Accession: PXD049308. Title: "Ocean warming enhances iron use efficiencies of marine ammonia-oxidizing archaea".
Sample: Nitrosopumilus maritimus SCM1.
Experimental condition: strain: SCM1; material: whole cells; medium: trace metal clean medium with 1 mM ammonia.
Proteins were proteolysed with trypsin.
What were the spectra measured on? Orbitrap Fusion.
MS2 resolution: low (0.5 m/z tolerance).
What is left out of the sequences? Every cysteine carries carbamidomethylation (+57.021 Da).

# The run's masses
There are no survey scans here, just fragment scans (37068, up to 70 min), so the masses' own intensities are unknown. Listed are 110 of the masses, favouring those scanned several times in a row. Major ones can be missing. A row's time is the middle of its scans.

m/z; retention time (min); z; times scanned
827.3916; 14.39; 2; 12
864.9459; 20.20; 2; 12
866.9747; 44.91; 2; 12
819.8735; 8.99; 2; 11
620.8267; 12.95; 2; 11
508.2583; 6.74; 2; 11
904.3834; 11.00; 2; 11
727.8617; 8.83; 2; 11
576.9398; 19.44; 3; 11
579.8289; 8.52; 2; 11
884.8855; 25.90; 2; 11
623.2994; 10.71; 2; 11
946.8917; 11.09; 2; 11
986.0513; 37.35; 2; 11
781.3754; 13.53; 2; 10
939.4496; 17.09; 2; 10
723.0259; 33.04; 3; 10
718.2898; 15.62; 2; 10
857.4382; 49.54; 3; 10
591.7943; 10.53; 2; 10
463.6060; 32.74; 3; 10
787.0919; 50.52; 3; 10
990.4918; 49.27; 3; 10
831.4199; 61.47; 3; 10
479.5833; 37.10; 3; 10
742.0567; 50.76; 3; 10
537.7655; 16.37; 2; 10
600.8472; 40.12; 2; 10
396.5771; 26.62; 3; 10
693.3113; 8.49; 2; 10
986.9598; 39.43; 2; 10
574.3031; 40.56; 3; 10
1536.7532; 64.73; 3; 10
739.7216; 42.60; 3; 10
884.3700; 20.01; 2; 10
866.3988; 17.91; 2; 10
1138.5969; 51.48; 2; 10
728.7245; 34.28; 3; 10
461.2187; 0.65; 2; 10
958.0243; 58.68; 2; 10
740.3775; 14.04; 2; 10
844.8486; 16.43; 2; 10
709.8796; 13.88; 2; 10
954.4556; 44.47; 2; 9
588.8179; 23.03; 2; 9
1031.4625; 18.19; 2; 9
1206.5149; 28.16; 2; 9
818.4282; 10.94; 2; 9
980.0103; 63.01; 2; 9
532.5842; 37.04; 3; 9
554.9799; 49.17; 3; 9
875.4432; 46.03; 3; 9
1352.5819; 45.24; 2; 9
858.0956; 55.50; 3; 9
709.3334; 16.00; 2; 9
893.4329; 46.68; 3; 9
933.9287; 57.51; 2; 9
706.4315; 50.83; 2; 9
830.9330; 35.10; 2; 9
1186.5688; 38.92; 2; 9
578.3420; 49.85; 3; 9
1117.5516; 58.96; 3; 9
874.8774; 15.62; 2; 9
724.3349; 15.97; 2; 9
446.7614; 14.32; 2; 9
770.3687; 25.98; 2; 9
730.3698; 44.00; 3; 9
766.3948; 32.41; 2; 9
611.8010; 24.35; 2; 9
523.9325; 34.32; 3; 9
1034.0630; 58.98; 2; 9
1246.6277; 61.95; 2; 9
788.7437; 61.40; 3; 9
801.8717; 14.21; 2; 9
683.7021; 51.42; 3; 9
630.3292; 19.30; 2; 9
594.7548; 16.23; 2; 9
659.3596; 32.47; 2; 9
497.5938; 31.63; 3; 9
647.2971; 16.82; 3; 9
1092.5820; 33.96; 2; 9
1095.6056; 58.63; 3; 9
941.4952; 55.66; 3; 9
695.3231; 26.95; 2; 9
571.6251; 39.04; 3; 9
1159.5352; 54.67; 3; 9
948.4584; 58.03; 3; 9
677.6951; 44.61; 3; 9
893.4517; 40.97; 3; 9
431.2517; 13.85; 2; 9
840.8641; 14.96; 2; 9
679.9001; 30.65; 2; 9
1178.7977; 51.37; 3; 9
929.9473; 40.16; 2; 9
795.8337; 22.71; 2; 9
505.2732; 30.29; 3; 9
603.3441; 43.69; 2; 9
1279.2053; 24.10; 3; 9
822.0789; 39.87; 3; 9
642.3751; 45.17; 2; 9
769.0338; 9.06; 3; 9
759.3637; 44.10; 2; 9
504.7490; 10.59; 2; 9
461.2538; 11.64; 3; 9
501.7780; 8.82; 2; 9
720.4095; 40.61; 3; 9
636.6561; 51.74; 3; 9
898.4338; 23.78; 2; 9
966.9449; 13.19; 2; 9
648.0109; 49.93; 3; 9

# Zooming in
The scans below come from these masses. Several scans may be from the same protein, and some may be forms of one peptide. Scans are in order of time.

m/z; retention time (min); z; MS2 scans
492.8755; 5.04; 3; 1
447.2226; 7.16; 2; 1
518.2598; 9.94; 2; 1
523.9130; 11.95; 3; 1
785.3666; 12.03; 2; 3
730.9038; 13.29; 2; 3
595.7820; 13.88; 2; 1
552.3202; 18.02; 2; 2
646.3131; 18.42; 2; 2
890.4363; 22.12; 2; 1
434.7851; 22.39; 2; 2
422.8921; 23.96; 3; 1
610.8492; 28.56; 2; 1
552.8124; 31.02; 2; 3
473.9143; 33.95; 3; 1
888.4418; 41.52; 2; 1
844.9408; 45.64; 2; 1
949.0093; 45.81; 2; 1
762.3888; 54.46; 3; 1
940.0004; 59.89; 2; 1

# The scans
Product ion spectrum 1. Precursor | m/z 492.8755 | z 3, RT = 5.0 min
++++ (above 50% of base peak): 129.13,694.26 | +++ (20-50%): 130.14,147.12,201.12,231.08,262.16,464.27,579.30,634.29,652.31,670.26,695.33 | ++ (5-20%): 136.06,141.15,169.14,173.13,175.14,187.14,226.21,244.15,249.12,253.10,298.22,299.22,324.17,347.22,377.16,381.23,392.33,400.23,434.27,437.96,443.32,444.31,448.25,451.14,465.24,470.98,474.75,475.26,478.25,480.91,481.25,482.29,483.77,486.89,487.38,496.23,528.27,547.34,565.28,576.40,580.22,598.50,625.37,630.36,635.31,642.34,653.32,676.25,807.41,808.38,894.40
Annotated peaks: 147.12 y1 +K | 262.16 y2 +D | 377.16 y3 +D | 464.27 y4 +S | 579.30 y5 +D | 694.26 y6 +D | 807.41 y7 +I | 894.40 y8 +S | 253.10 b2 +DH | 324.17 b3 +A | 381.23 b4 +G | 482.29 b5 +T | 670.26 b7 +TS | 392.33 b8(2+) +I | 129.13 y1-18 | 244.15 y2-18 | 676.25 y6-18 | 565.28 b6-18 | 652.31 b7-18 | 486.89 prec-18(3+) | 580.22 y5 M+1 | 653.32 b7-18 M+1 | 695.33 y6 M+1
Candidate peptides:
1. DHAGTTSIDDSDDK [0.99]
From: histidine kinase (Nmar_1076, A9A4J4)

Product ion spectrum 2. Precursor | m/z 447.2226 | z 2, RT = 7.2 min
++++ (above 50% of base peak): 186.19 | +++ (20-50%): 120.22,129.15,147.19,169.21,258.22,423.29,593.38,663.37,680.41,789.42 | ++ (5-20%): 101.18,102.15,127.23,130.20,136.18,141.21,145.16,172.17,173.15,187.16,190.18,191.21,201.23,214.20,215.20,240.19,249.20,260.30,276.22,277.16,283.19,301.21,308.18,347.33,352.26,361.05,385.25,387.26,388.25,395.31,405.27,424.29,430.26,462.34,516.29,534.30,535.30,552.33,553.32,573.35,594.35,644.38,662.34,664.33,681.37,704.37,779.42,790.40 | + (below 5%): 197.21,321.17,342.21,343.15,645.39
Annotated peaks: 147.19 y1 +K | 276.22 y2 +E | 423.29 y3 +F | 552.33 y4 +E | 680.41 y5 +Q | 779.42 y6 +V | 214.20 b2 +NV | 342.21 b3 +Q | 129.15 y1-18 | 258.22 y2-18 | 405.27 y3-18 | 534.30 y4-18 | 662.34 y5-18 | 663.37 y5-17 | 197.21 b2-17 | 186.19 a2 | 120.22 immonium F | 424.29 y3 M+1 | 553.32 y4 M+1 | 664.33 y5-17 M+1 | 681.37 y5 M+1
Candidate peptides:
1. NVQEFEK [0.99]
From: Glutamine--scyllo-inositol transaminase (Nmar_1748, A9A2W7)

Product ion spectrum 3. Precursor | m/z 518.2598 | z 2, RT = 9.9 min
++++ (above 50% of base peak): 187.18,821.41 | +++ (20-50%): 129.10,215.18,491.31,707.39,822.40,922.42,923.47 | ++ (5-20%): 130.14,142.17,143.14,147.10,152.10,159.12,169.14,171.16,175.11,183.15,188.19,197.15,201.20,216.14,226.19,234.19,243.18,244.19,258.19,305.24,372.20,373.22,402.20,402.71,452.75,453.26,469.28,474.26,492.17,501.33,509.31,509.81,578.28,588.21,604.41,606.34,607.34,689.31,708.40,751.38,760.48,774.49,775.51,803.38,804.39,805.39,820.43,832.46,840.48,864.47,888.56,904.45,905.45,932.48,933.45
Annotated peaks: 147.10 y1 +K | 234.19 y2 +S | 305.24 y3 +A | 491.31 y4 +W | 606.34 y5 +D | 707.39 y6 +T | 821.41 y7 +N | 922.42 y8 +T | 215.18 b2 +LT | 129.10 y1-18 | 474.26 y4-17 | 689.31 y6-18 | 803.38 y7-18 | 804.39 y7-17 | 904.45 y8-18 | 905.45 y8-17 | 197.15 b2-18 | 187.18 a2 | 774.49 a7 | 509.31 prec-18(2+) | 159.12 immonium W | 492.17 y4 M+1 | 607.34 y5 M+1 | 708.40 y6 M+1 | 805.39 y7-17 M+1 | 822.40 y7 M+1 | 923.47 y8 M+1
Candidate peptides:
1. LTNTDWASK [0.99]
From: Glutamine--scyllo-inositol transaminase (Nmar_1748, A9A2W7)

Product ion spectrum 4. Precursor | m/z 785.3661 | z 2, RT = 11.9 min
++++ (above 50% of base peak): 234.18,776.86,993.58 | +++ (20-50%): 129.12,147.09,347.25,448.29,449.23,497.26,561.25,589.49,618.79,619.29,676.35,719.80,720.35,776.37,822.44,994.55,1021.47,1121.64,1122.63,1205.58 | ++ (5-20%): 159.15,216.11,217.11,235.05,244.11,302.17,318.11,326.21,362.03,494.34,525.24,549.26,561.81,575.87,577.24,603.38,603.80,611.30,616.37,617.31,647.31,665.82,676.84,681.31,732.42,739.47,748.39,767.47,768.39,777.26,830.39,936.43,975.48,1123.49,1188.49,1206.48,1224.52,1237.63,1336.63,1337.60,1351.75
Annotated peaks: 147.09 y1 +K | 234.18 y2 +S | 347.25 y3 +I | 448.29 y4 +T | 822.44 y7 +SWT | 936.43 y8 +N | 993.58 y9 +G | 497.26 y9(2+) | 1121.64 y10 +K | 618.79 y11(2+) +D | 1351.75 y12 +D | 676.35 y12(2+) | 719.80 y13(2+) +S | 577.24 b5 | 748.39 b7 +GN | 1021.47 b9 +SW | 1336.63 b12 +TTI | 129.12 y1-18 | 975.48 y9-18 | 616.37 b6-18 | 1205.58 b11-18 | 549.26 a5 or y5 | 776.37 prec-18(2+) | 159.15 immonium W | 994.55 y9 M+1 | 1122.63 y10 M+1
Candidate peptides:
1. MSDDKGNSWTTISK [0.99]
From: Glycosyl hydrolase BNR repeat-containing protein (Nmar_1660, A9A1P1)

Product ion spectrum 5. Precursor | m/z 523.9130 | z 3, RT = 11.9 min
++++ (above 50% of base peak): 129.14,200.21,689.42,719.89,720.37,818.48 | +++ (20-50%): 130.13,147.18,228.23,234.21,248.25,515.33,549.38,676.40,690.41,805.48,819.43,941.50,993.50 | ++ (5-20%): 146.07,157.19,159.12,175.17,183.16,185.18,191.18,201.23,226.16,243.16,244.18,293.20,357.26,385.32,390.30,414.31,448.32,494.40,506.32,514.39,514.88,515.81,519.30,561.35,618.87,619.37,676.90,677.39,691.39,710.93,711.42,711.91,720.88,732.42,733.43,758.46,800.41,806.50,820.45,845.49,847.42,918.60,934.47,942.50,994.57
Same neutral mass as scan 4, at another charge and at about the same time. Shared peaks include scan 4's y1, y2, y4, y9, y11(2+), y12(2+) and y13(2+).
Annotated peaks: 147.18 y1 +K | 234.21 y2 +S | 448.32 y4 +TI | 549.38 y5 +T | 993.50 y9 | 561.35 y10(2+) +K | 618.87 y11(2+) +D | 676.40 y12(2+) +D | 719.89 y13(2+) +S | 129.14 y1-18 | 191.18 a2 | 159.12 immonium W | 994.57 y9 M+1
Candidate peptides:
1. MSDDKGNSWTTISK [0.99]
From: Glycosyl hydrolase BNR repeat-containing protein (Nmar_1660, A9A1P1)

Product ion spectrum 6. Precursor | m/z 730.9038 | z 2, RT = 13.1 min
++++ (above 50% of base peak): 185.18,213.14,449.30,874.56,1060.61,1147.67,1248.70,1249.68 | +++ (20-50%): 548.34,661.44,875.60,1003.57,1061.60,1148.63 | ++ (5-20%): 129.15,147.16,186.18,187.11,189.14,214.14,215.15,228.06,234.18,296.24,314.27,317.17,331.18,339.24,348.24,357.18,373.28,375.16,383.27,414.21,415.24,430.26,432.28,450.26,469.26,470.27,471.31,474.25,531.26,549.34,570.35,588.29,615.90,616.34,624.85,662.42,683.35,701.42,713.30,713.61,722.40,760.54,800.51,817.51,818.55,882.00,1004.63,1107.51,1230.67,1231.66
Annotated peaks: 147.16 y1 +K | 234.18 y2 +S | 348.24 y3 +N | 449.30 y4 +T | 548.34 y5 +V | 661.44 y6 +I | 760.54 y7 +V | 817.51 y8 +G | 874.56 y9 +G | 1003.57 y10 +E | 1060.61 y11 +G | 1147.67 y12 +S | 1248.70 y13 +T | 624.85 y13(2+) | 213.14 b2 +VI | 314.27 b3 +T | 701.42 b8 | 800.51 b9 +V | 129.15 y1-18 | 331.18 y3-17 | 432.28 y4-17 | 1230.67 y13-18 | 1231.66 y13-17 | 615.90 y13-18(2+) | 296.24 b3-18 | 383.27 b4-18 | 570.35 b6-17 | 683.35 b8-18 | 185.18 a2 | 373.28 a4 | 430.26 a5 | 450.26 y4 M+1 | 549.34 y5 M+1 | 662.42 y6 M+1 | 818.55 y8 M+1 | 875.60 y9 M+1 | 1004.63 y10 M+1 | 1061.60 y11 M+1 | 1148.63 y12 M+1 | 1249.68 y13 M+1
Candidate peptides:
1. VITSGEGGVIVTNSK [0.99]
From: Glutamine--scyllo-inositol transaminase (Nmar_1748, A9A2W7)

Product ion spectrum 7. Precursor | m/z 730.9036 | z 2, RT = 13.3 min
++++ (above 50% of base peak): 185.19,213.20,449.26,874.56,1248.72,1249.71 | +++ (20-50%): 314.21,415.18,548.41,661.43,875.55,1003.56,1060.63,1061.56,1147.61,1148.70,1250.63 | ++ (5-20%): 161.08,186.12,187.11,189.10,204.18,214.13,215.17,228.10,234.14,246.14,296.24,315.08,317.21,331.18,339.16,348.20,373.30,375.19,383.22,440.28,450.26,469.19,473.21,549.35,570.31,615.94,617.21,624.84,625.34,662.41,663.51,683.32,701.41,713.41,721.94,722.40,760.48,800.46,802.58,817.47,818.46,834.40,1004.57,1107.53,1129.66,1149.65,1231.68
The same precursor as scan 6 and at about the same time. Shared peaks include that scan's y7, y8, y9, y10, y11, y12, y13 and y13(2+).
Annotated peaks: 234.14 y2 +SK | 348.20 y3 +N | 449.26 y4 +T | 548.41 y5 +V | 661.43 y6 +I | 760.48 y7 +V | 817.47 y8 +G | 874.56 y9 +G | 1003.56 y10 +E | 1060.63 y11 +G | 1147.61 y12 +S | 1248.72 y13 +T | 624.84 y13(2+) | 213.20 b2 +VI | 314.21 b3 +T | 701.41 b8 | 800.46 b9 +V | 331.18 y3-17 | 1129.66 y12-18 | 1231.68 y13-17 | 615.94 y13-18(2+) | 296.24 b3-18 | 383.22 b4-18 | 440.28 b5-18 | 570.31 b6-17 | 683.32 b8-18 | 185.19 a2 | 373.30 a4 | 721.94 prec-18(2+) | 450.26 y4 M+1 | 549.35 y5 M+1 | 662.41 y6 M+1 | 818.46 y8 M+1 | 875.55 y9 M+1 | 1004.57 y10 M+1 | 1061.56 y11 M+1 | 1148.70 y12 M+1 | 1249.71 y13 M+1
Candidate peptides:
1. VITSGEGGVIVTNSK [0.99]
From: Glutamine--scyllo-inositol transaminase (Nmar_1748, A9A2W7)

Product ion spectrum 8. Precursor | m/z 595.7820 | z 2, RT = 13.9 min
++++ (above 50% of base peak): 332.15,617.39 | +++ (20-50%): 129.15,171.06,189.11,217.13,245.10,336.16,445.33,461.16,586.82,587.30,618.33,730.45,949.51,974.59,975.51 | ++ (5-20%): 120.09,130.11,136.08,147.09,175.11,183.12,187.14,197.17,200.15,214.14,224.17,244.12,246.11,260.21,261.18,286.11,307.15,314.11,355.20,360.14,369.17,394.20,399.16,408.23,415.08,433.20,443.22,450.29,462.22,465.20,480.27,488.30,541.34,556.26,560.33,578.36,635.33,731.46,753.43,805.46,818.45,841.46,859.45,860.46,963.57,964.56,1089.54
Annotated peaks: 147.09 y1 +K | 261.18 y2 +N | 445.33 y4 +LA | 560.33 y5 +D | 617.39 y6 +G | 730.45 y7 +I | 974.59 y9 +DE | 1089.54 y10 +D | 217.13 b2 +TD | 461.16 b4 +DE | 129.15 y1-18 | 244.12 y2-17 | 314.11 b3-18 | 443.22 b4-18 | 556.26 b5-18 | 189.11 a2 | 433.20 a4 | 332.15 b3 or y3 | 841.46 y8-18 or b8-18 | 859.45 y8 or b8 | 586.82 prec-18(2+) | 462.22 b4 M+1 | 618.33 y6 M+1 | 731.46 y7 M+1
Candidate peptides:
1. TDDEIGDLANK [0.99]
From: histidine kinase (Nmar_1076, A9A4J4)

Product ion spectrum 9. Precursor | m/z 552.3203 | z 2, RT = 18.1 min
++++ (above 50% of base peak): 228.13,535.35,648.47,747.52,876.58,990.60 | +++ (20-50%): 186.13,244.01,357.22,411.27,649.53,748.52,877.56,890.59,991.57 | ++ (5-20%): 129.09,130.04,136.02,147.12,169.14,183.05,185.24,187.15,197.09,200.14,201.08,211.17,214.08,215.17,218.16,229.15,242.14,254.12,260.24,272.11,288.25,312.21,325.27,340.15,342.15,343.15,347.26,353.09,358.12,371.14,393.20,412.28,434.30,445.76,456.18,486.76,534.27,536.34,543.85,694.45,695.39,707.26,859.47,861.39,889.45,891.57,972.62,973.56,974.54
Annotated peaks: 147.12 y1 +K | 260.24 y2 +L | 347.26 y3 +S | 434.30 y4 +S | 535.35 y5 +T | 648.47 y6 +I | 747.52 y7 +V | 876.58 y8 +E | 990.60 y9 +N | 228.13 b2 +IN | 357.22 b3 +E | 456.18 b4 +V | 129.09 y1-18 | 242.14 y2-18 | 859.47 y8-17 | 972.62 y9-18 | 211.17 b2-17 | 340.15 b3-17 | 200.14 a2 | 358.12 b3 M+1 | 536.34 y5 M+1 | 649.53 y6 M+1 | 748.52 y7 M+1 | 877.56 y8 M+1 | 991.57 y9 M+1
Candidate peptides:
1. INEVITSSLK [0.99]
From: histidine kinase (Nmar_1076, A9A4J4)

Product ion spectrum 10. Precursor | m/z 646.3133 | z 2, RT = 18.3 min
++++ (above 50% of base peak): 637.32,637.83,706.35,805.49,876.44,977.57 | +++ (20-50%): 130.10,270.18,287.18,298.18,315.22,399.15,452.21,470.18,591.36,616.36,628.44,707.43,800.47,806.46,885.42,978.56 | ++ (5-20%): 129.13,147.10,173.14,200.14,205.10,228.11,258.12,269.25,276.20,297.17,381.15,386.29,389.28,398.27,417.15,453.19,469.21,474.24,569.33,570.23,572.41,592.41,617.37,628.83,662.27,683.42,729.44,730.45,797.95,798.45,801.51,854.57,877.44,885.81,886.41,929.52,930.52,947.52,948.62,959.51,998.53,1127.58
Annotated peaks: 147.10 y1 +K | 276.20 y2 +E | 389.28 y3 +I | 591.36 y5 +SD | 706.35 y6 +D | 805.49 y7 +V | 876.44 y8 +A | 977.57 y9 +T | 315.22 b2 +QW | 129.13 y1-18 | 130.10 y1-17 | 959.51 y9-18 | 297.17 b2-18 | 298.18 b2-17 | 398.27 b3-18 | 399.15 b3-17 | 469.21 b4-18 | 470.18 b4-17 | 569.33 b5-17 | 683.42 b6-18 | 885.42 b8-18 | 998.53 b9-18 | 1127.58 b10-18 | 287.18 a2 | 637.32 prec-18(2+) | 592.41 y5 M+1 | 707.43 y6 M+1 | 806.46 y7 M+1 | 877.44 y8 M+1 | 978.56 y9 M+1
Candidate peptides:
1. QWTAVDSDIEK [0.99]
From: Glycosyl hydrolase BNR repeat-containing protein (Nmar_1660, A9A1P1)

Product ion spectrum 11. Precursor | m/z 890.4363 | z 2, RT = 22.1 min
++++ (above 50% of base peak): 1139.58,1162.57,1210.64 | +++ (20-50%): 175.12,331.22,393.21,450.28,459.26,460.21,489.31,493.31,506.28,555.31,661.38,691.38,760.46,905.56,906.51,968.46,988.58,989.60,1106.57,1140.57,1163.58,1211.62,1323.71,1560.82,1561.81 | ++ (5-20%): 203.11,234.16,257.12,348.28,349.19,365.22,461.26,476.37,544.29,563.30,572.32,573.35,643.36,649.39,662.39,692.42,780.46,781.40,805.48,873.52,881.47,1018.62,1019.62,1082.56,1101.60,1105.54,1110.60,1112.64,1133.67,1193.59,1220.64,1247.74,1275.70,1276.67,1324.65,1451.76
Annotated peaks: 349.19 y3 +SDK | 450.28 y4 +T | 563.30 y5 +L | 691.38 y6 +Q | 905.56 y8 +TI | 1018.62 y9 +I | 203.11 b2 +TT | 331.22 y3-18 | 1560.82 y14-17 | 175.12 a2 | 506.28 a5 | 881.47 prec-18(2+) | 906.51 y8 M+1 | 1561.81 y14-17 M+1
Candidate peptides:
1. TTSDENNITIQLTSDK [0.90]
From: histidine kinase (Nmar_1076, A9A4J4)

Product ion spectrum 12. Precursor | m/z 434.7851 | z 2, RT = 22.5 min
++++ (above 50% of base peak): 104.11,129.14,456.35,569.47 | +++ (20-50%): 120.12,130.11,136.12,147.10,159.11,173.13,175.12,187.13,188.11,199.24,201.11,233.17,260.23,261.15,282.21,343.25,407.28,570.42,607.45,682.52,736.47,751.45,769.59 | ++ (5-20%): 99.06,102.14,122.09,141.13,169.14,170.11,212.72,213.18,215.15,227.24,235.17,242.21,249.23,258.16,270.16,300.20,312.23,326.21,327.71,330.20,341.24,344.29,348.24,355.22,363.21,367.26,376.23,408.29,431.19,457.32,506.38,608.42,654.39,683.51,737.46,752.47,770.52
Annotated peaks: 175.12 y1 +R | 343.25 y3 +PA | 456.35 y4 +L | 569.47 y5 +I | 682.52 y6 +I | 769.59 y7 +S | 187.13 b2 +VS | 300.20 b3 +I | 326.21 y3-17 | 169.14 b2-18 | 282.21 b3-18 | 159.11 a2 | 457.32 y4 M+1 | 570.42 y5 M+1 | 683.51 y6 M+1 | 770.52 y7 M+1
Candidate peptides:
1. VSIILPAR [0.99]
From: Glycosyl transferase family 2 (Nmar_0595, A9A362)

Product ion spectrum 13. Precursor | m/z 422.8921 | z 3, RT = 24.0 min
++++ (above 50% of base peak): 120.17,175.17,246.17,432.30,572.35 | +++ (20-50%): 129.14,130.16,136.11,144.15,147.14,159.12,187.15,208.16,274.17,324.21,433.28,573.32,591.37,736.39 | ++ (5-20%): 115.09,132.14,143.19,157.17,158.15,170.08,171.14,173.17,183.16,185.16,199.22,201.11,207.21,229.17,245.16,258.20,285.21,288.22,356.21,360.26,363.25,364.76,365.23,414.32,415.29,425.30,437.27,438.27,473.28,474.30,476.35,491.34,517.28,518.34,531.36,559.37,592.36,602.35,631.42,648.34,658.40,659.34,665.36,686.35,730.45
Annotated peaks: 175.17 y1 +R | 246.17 y2 +A | 432.30 y3 +W | 531.36 y4 +V | 602.35 y5 +A | 187.15 b2 +GE | 324.21 b3 +H | 437.27 b4 +L | 665.36 b6 +VE | 736.39 b7 +A | 157.17 y1-18 | 158.15 y1-17 | 229.17 y2-17 | 414.32 y3-18 | 159.12 immonium W | 433.28 y3 M+1
Candidate peptides:
1. GEHLVEAVWAR [0.99]
From: Glycosyl transferase family 2 (Nmar_0595, A9A362)

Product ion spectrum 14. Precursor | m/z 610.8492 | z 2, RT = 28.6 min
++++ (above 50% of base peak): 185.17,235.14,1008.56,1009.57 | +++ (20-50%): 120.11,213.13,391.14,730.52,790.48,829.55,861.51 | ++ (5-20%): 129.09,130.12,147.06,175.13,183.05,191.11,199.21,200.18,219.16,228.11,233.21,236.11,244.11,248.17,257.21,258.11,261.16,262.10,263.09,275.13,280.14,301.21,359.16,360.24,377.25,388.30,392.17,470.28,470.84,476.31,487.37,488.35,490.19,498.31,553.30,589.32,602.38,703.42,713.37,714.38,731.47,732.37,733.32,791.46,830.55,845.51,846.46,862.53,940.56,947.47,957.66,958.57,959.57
Annotated peaks: 147.06 y1 +K | 248.17 y2 +T | 377.25 y3 +E | 476.31 y4 +V | 589.32 y5 +L | 703.42 y6 +N | 790.48 y7 +S | 861.51 y8 +A | 1008.56 y9 +F | 213.13 b2 +LV | 360.24 b3 +F | 129.09 y1-18 | 359.16 y3-18 | 185.17 a2 | 120.11 immonium F | 791.46 y7 M+1 | 862.53 y8 M+1 | 1009.57 y9 M+1
Candidate peptides:
1. LVFASNLVETK [0.99]
From: histidine kinase (Nmar_1076, A9A4J4)

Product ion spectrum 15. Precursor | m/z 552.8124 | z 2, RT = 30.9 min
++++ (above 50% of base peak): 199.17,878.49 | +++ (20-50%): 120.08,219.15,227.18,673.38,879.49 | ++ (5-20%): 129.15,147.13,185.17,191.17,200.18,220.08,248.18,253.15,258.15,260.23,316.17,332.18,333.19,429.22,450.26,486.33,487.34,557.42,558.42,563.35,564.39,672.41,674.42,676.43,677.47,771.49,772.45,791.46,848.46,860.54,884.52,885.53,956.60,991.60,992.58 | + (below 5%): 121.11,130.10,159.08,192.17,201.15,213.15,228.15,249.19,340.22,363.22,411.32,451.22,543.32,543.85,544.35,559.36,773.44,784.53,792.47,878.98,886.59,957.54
Annotated peaks: 147.13 y1 +K | 248.18 y2 +T | 363.22 y3 +D | 450.26 y4 +S | 563.35 y5 +L | 676.43 y6 +L | 791.46 y7 +D | 878.49 y8 +S | 991.60 y9 +L | 227.18 b2 +LL | 429.22 b4 +SD | 129.15 y1-18 | 860.54 y8-18 | 487.34 y9-18(2+) | 411.32 b4-18 | 199.17 a2 | 543.85 prec-18(2+) | 451.22 y4 M+1 | 564.39 y5 M+1 | 677.47 y6 M+1 | 792.47 y7 M+1 | 992.58 y9 M+1
Candidate peptides:
1. LLSDLLSDTK [0.99]
From: Glutamine--scyllo-inositol transaminase (Nmar_1748, A9A2W7)

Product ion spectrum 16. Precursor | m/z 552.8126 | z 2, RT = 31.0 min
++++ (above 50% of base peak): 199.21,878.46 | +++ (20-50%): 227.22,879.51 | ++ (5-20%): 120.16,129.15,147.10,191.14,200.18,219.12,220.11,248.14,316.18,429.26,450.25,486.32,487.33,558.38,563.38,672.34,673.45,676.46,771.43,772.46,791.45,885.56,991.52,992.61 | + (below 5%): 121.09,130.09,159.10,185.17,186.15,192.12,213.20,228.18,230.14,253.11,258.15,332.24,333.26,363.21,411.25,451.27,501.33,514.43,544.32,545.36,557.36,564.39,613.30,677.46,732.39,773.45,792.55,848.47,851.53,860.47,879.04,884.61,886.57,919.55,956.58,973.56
The same precursor as scan 15 and at about the same time. Recurring here: that scan's y2, y3, y4, y5, y6, y7, y8 and y9.
Annotated peaks: 147.10 y1 +K | 248.14 y2 +T | 363.21 y3 +D | 450.25 y4 +S | 563.38 y5 +L | 676.46 y6 +L | 791.45 y7 +D | 878.46 y8 +S | 991.52 y9 +L | 227.22 b2 +LL | 429.26 b4 +SD | 129.15 y1-18 | 230.14 y2-18 | 860.47 y8-18 | 973.56 y9-18 | 411.25 b4-18 | 199.21 a2 | 451.27 y4 M+1 | 564.39 y5 M+1 | 677.46 y6 M+1 | 792.55 y7 M+1 | 992.61 y9 M+1
Candidate peptides:
1. LLSDLLSDTK [0.99]
From: Glutamine--scyllo-inositol transaminase (Nmar_1748, A9A2W7)

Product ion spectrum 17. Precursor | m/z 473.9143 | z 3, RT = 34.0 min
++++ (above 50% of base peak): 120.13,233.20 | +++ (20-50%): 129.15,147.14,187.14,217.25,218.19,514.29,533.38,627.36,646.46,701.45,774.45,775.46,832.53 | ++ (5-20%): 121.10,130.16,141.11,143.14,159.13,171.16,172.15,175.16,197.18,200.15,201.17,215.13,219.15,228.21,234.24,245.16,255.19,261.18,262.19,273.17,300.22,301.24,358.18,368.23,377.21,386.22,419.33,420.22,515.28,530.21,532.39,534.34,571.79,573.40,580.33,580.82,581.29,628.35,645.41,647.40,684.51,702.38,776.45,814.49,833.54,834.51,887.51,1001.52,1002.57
Annotated peaks: 147.14 y1 +K | 262.19 y2 +D | 377.21 y3 +D | 514.29 y4 +H | 627.36 y5 +L | 774.45 y6 +F | 887.51 y7 +I | 1001.52 y8 +N | 368.23 y9(3+) +T | 261.18 b2 +FL | 419.33 b4 +GT | 533.38 b5 +N | 646.46 b6 +I | 129.15 y1-18 | 245.16 y2-17 | 300.22 b3-18 | 233.20 a2 | 120.13 immonium F | 534.34 b5 M+1 | 647.40 b6 M+1
Candidate peptides:
1. FLGTNIFLHDDK [0.99]
From: histidine kinase (Nmar_1076, A9A4J4)

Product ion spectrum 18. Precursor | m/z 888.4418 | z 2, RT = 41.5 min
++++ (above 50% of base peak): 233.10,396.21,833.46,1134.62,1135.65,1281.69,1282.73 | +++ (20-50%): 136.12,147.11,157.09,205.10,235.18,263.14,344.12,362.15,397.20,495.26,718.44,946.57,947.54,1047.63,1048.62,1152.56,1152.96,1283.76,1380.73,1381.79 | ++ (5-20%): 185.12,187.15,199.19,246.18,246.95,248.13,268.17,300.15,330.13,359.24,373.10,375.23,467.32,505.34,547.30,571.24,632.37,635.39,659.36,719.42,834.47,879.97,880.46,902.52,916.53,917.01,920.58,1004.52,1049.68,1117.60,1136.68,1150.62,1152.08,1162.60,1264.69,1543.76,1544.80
Annotated peaks: 147.11 y1 +K | 246.18 y2 +V | 359.24 y3 +I | 547.30 y5 +GM | 718.44 y7 +GN | 833.46 y8 +D | 946.57 y9 +L | 1047.63 y10 +T | 1134.62 y11 +S | 1281.69 y12 +F | 1380.73 y13 +V | 1543.76 y14 +Y | 233.10 b2 +TM | 396.21 b3 +Y | 495.26 b4 +V | 1117.60 y11-17 | 1264.69 y12-17 | 632.37 y12-18(2+) | 205.10 a2 | 467.32 a4 | 136.12 immonium Y | 397.20 b3 M+1 | 719.42 y7 M+1 | 834.47 y8 M+1 | 947.54 y9 M+1 | 1048.62 y10 M+1 | 1135.65 y11 M+1 | 1381.79 y13 M+1 | 1544.80 y14 M+1
Candidate peptides:
1. TMYVFSTLDGNGMIVK [0.99]
From: Glycosyl hydrolase BNR repeat-containing protein (Nmar_1660, A9A1P1)

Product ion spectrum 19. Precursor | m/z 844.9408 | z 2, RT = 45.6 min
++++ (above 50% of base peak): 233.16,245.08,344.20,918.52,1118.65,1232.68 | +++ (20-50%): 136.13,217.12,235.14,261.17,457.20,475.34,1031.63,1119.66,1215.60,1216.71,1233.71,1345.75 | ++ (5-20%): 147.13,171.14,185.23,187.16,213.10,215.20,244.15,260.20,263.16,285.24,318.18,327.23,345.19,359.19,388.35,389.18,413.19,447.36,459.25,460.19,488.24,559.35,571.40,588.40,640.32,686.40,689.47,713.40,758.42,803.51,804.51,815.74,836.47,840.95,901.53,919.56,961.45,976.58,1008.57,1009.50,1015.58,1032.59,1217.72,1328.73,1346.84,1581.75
Annotated peaks: 147.13 y1 +K | 260.20 y2 +L | 388.35 y3 +Q | 475.34 y4 +S | 588.40 y5 +L | 689.47 y6 +T | 803.51 y7 +N | 918.52 y8 +D | 1031.63 y9 +I | 1118.65 y10 +S | 1232.68 y11 +N | 1345.75 y12 +L | 245.08 b2 +DE | 344.20 b3 +V | 457.20 b4 +L | 901.53 y8-17 | 1215.60 y11-17 | 1328.73 y12-17 | 640.32 b6-18 | 217.12 a2 | 571.40 b5 or y5-17 | 804.51 y7 M+1 | 919.56 y8 M+1 | 1032.59 y9 M+1 | 1119.66 y10 M+1 | 1233.71 y11 M+1 | 1346.84 y12 M+1
Candidate peptides:
1. DEVLNSIDNTLSQLK [0.99]
From: histidine kinase (Nmar_1076, A9A4J4)

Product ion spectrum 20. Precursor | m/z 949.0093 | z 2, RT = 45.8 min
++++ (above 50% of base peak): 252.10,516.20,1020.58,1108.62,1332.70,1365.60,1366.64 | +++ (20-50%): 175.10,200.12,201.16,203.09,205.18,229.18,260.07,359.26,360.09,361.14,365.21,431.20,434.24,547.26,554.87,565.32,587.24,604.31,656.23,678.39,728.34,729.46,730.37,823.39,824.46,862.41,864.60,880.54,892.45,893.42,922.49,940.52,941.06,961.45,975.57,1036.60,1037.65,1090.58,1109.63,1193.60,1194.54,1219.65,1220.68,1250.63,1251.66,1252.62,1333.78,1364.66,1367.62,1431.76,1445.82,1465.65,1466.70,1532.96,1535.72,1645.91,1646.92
Annotated peaks: 260.07 y2 +LK | 975.57 y10 | 1090.58 y11 +D | 1219.65 y12 +E | 1332.70 y13 +I | 1445.82 y14 +I | 1532.96 y15 +S | 1645.91 y16 +L | 823.39 y16(2+) | 880.54 y17(2+) +N | 252.10 b2 +HN | 365.21 b3 +L | 565.32 b5 +SI | 678.39 b6 +I | 922.49 b8 +ED | 431.20 y4-17 | 434.24 b4-18 | 547.26 b5-18 | 1431.76 b14-18 | 1364.66 a13 | 1220.68 y12 M+1 | 1333.78 y13 M+1 | 1646.92 y16 M+1
Candidate peptides:
1. HNLSIIEDAAQSLGSTLK [0.99]
From: Glutamine--scyllo-inositol transaminase (Nmar_1748, A9A2W7)

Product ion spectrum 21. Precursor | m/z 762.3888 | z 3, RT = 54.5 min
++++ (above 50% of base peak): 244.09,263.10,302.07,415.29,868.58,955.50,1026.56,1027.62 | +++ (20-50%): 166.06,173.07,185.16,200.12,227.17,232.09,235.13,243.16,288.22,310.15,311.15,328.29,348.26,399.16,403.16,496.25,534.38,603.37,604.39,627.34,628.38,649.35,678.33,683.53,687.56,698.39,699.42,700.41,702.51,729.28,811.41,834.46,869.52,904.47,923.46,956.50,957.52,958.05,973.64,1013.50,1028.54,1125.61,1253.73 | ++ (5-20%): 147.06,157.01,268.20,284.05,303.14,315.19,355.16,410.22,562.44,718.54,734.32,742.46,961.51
Annotated peaks: 147.06 y1 +K | 310.15 y2 +Y | 496.25 y4 +SV | 627.34 y5 +M | 698.39 y6 +A | 811.41 y7 +L | 868.58 y8 +G | 955.50 y9 +S | 1026.56 y10 +A | 1125.61 y11 +V | 1253.73 y12 +Q | 173.07 b2 +DG | 302.07 b3 +E | 415.29 b4 +I | 649.35 b6 +YA | 904.47 b9 +IAA | 284.05 b3-18 | 869.52 y8 M+1 | 956.50 y9 M+1 | 1027.62 y10 M+1
Candidate peptides:
1. DGEIYAIAAQQVASGLAMSVYK [0.99]
From: Glycosyl hydrolase BNR repeat-containing protein (Nmar_1660, A9A1P1)

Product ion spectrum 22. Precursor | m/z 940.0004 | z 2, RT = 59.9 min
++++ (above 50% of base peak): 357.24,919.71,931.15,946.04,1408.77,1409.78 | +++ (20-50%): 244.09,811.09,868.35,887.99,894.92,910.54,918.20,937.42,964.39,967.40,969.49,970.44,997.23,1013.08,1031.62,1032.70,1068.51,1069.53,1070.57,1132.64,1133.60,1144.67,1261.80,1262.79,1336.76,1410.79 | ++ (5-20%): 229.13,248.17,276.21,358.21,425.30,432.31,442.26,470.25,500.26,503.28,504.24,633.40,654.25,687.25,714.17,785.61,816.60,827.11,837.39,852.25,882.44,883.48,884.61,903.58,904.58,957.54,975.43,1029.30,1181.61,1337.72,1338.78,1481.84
Annotated peaks: 248.17 y2 +TK | 432.31 y4 +AI | 503.28 y5 +A | 816.60 y8 +VDV | 903.58 y9 +S | 1031.62 y11 +GA | 1132.64 y12 +T | 1261.80 y13 +E | 1408.77 y14 +F | 229.13 b2 +ID | 357.24 b3 +Q | 470.25 b4 +I | 975.43 b9 | 1144.67 b11-17 | 442.26 a4 | 957.54 b9-18 or y10-17 | 358.21 b3 M+1 | 1032.70 y11 M+1 | 1133.60 y12 M+1 | 1262.79 y13 M+1 | 1409.78 y14 M+1
Candidate peptides:
1. IDQIFETGASVDVAAITK with an M+1 precursor [0.90]
From: Large ribosomal subunit protein uL3 (rpl3, A9A5J4)

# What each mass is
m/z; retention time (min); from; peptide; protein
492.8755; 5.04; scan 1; DHAGTTSIDDSDDK; histidine kinase (A9A4J4)
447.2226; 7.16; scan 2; NVQEFEK; Glutamine--scyllo-inositol transaminase (A9A2W7)
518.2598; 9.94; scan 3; LTNTDWASK; Glutamine--scyllo-inositol transaminase (A9A2W7)
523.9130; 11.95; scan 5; MSDDKGNSWTTISK; Glycosyl hydrolase BNR repeat-containing protein (A9A1P1)
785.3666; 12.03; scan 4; MSDDKGNSWTTISK; Glycosyl hydrolase BNR repeat-containing protein (A9A1P1)
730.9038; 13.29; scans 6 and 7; VITSGEGGVIVTNSK; Glutamine--scyllo-inositol transaminase (A9A2W7)
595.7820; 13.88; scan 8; TDDEIGDLANK; histidine kinase (A9A4J4)
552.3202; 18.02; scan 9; INEVITSSLK; histidine kinase (A9A4J4)
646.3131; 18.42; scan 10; QWTAVDSDIEK; Glycosyl hydrolase BNR repeat-containing protein (A9A1P1)
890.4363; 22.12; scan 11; TTSDENNITIQLTSDK; histidine kinase (A9A4J4)
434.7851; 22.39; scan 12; VSIILPAR; Glycosyl transferase family 2 (A9A362)
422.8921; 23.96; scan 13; GEHLVEAVWAR; Glycosyl transferase family 2 (A9A362)
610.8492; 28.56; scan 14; LVFASNLVETK; histidine kinase (A9A4J4)
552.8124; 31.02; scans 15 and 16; LLSDLLSDTK; Glutamine--scyllo-inositol transaminase (A9A2W7)
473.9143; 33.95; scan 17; FLGTNIFLHDDK; histidine kinase (A9A4J4)
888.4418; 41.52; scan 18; TMYVFSTLDGNGMIVK; Glycosyl hydrolase BNR repeat-containing protein (A9A1P1)
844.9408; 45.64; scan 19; DEVLNSIDNTLSQLK; histidine kinase (A9A4J4)
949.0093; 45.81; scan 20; HNLSIIEDAAQSLGSTLK; Glutamine--scyllo-inositol transaminase (A9A2W7)
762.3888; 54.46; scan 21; DGEIYAIAAQQVASGLAMSVYK; Glycosyl hydrolase BNR repeat-containing protein (A9A1P1)
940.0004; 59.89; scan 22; IDQIFETGASVDVAAITK with an M+1 precursor; rpl3

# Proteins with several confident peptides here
- Scans 1, 8, 9, 11, 14, 17 and 19: 7 peptides of histidine kinase (Nmar_1076, A9A4J4). These scans cover residues 123-133, 232-243, 371-381, 454-468, 494-503, 556-571 and 605-618 of its 630 residues.
- Scans 2, 3, 6, 7, 15, 16 and 20: 5 peptides of Glutamine--scyllo-inositol transaminase (Nmar_1748, A9A2W7). These scans cover residues 52-58, 165-182, 202-216, 273-282 and 340-348 of its 377 residues.
- Scans 4, 5, 10, 18 and 21: 4 peptides of Glycosyl hydrolase BNR repeat-containing protein (Nmar_1660, A9A1P1). These scans cover residues 116-129, 209-219, 233-248 and 277-298 of its 322 residues.
- Scans 12 and 13: 2 peptides of Glycosyl transferase family 2 (Nmar_0595, A9A362). These scans cover residues 53-60 and 258-268 of its 402 residues.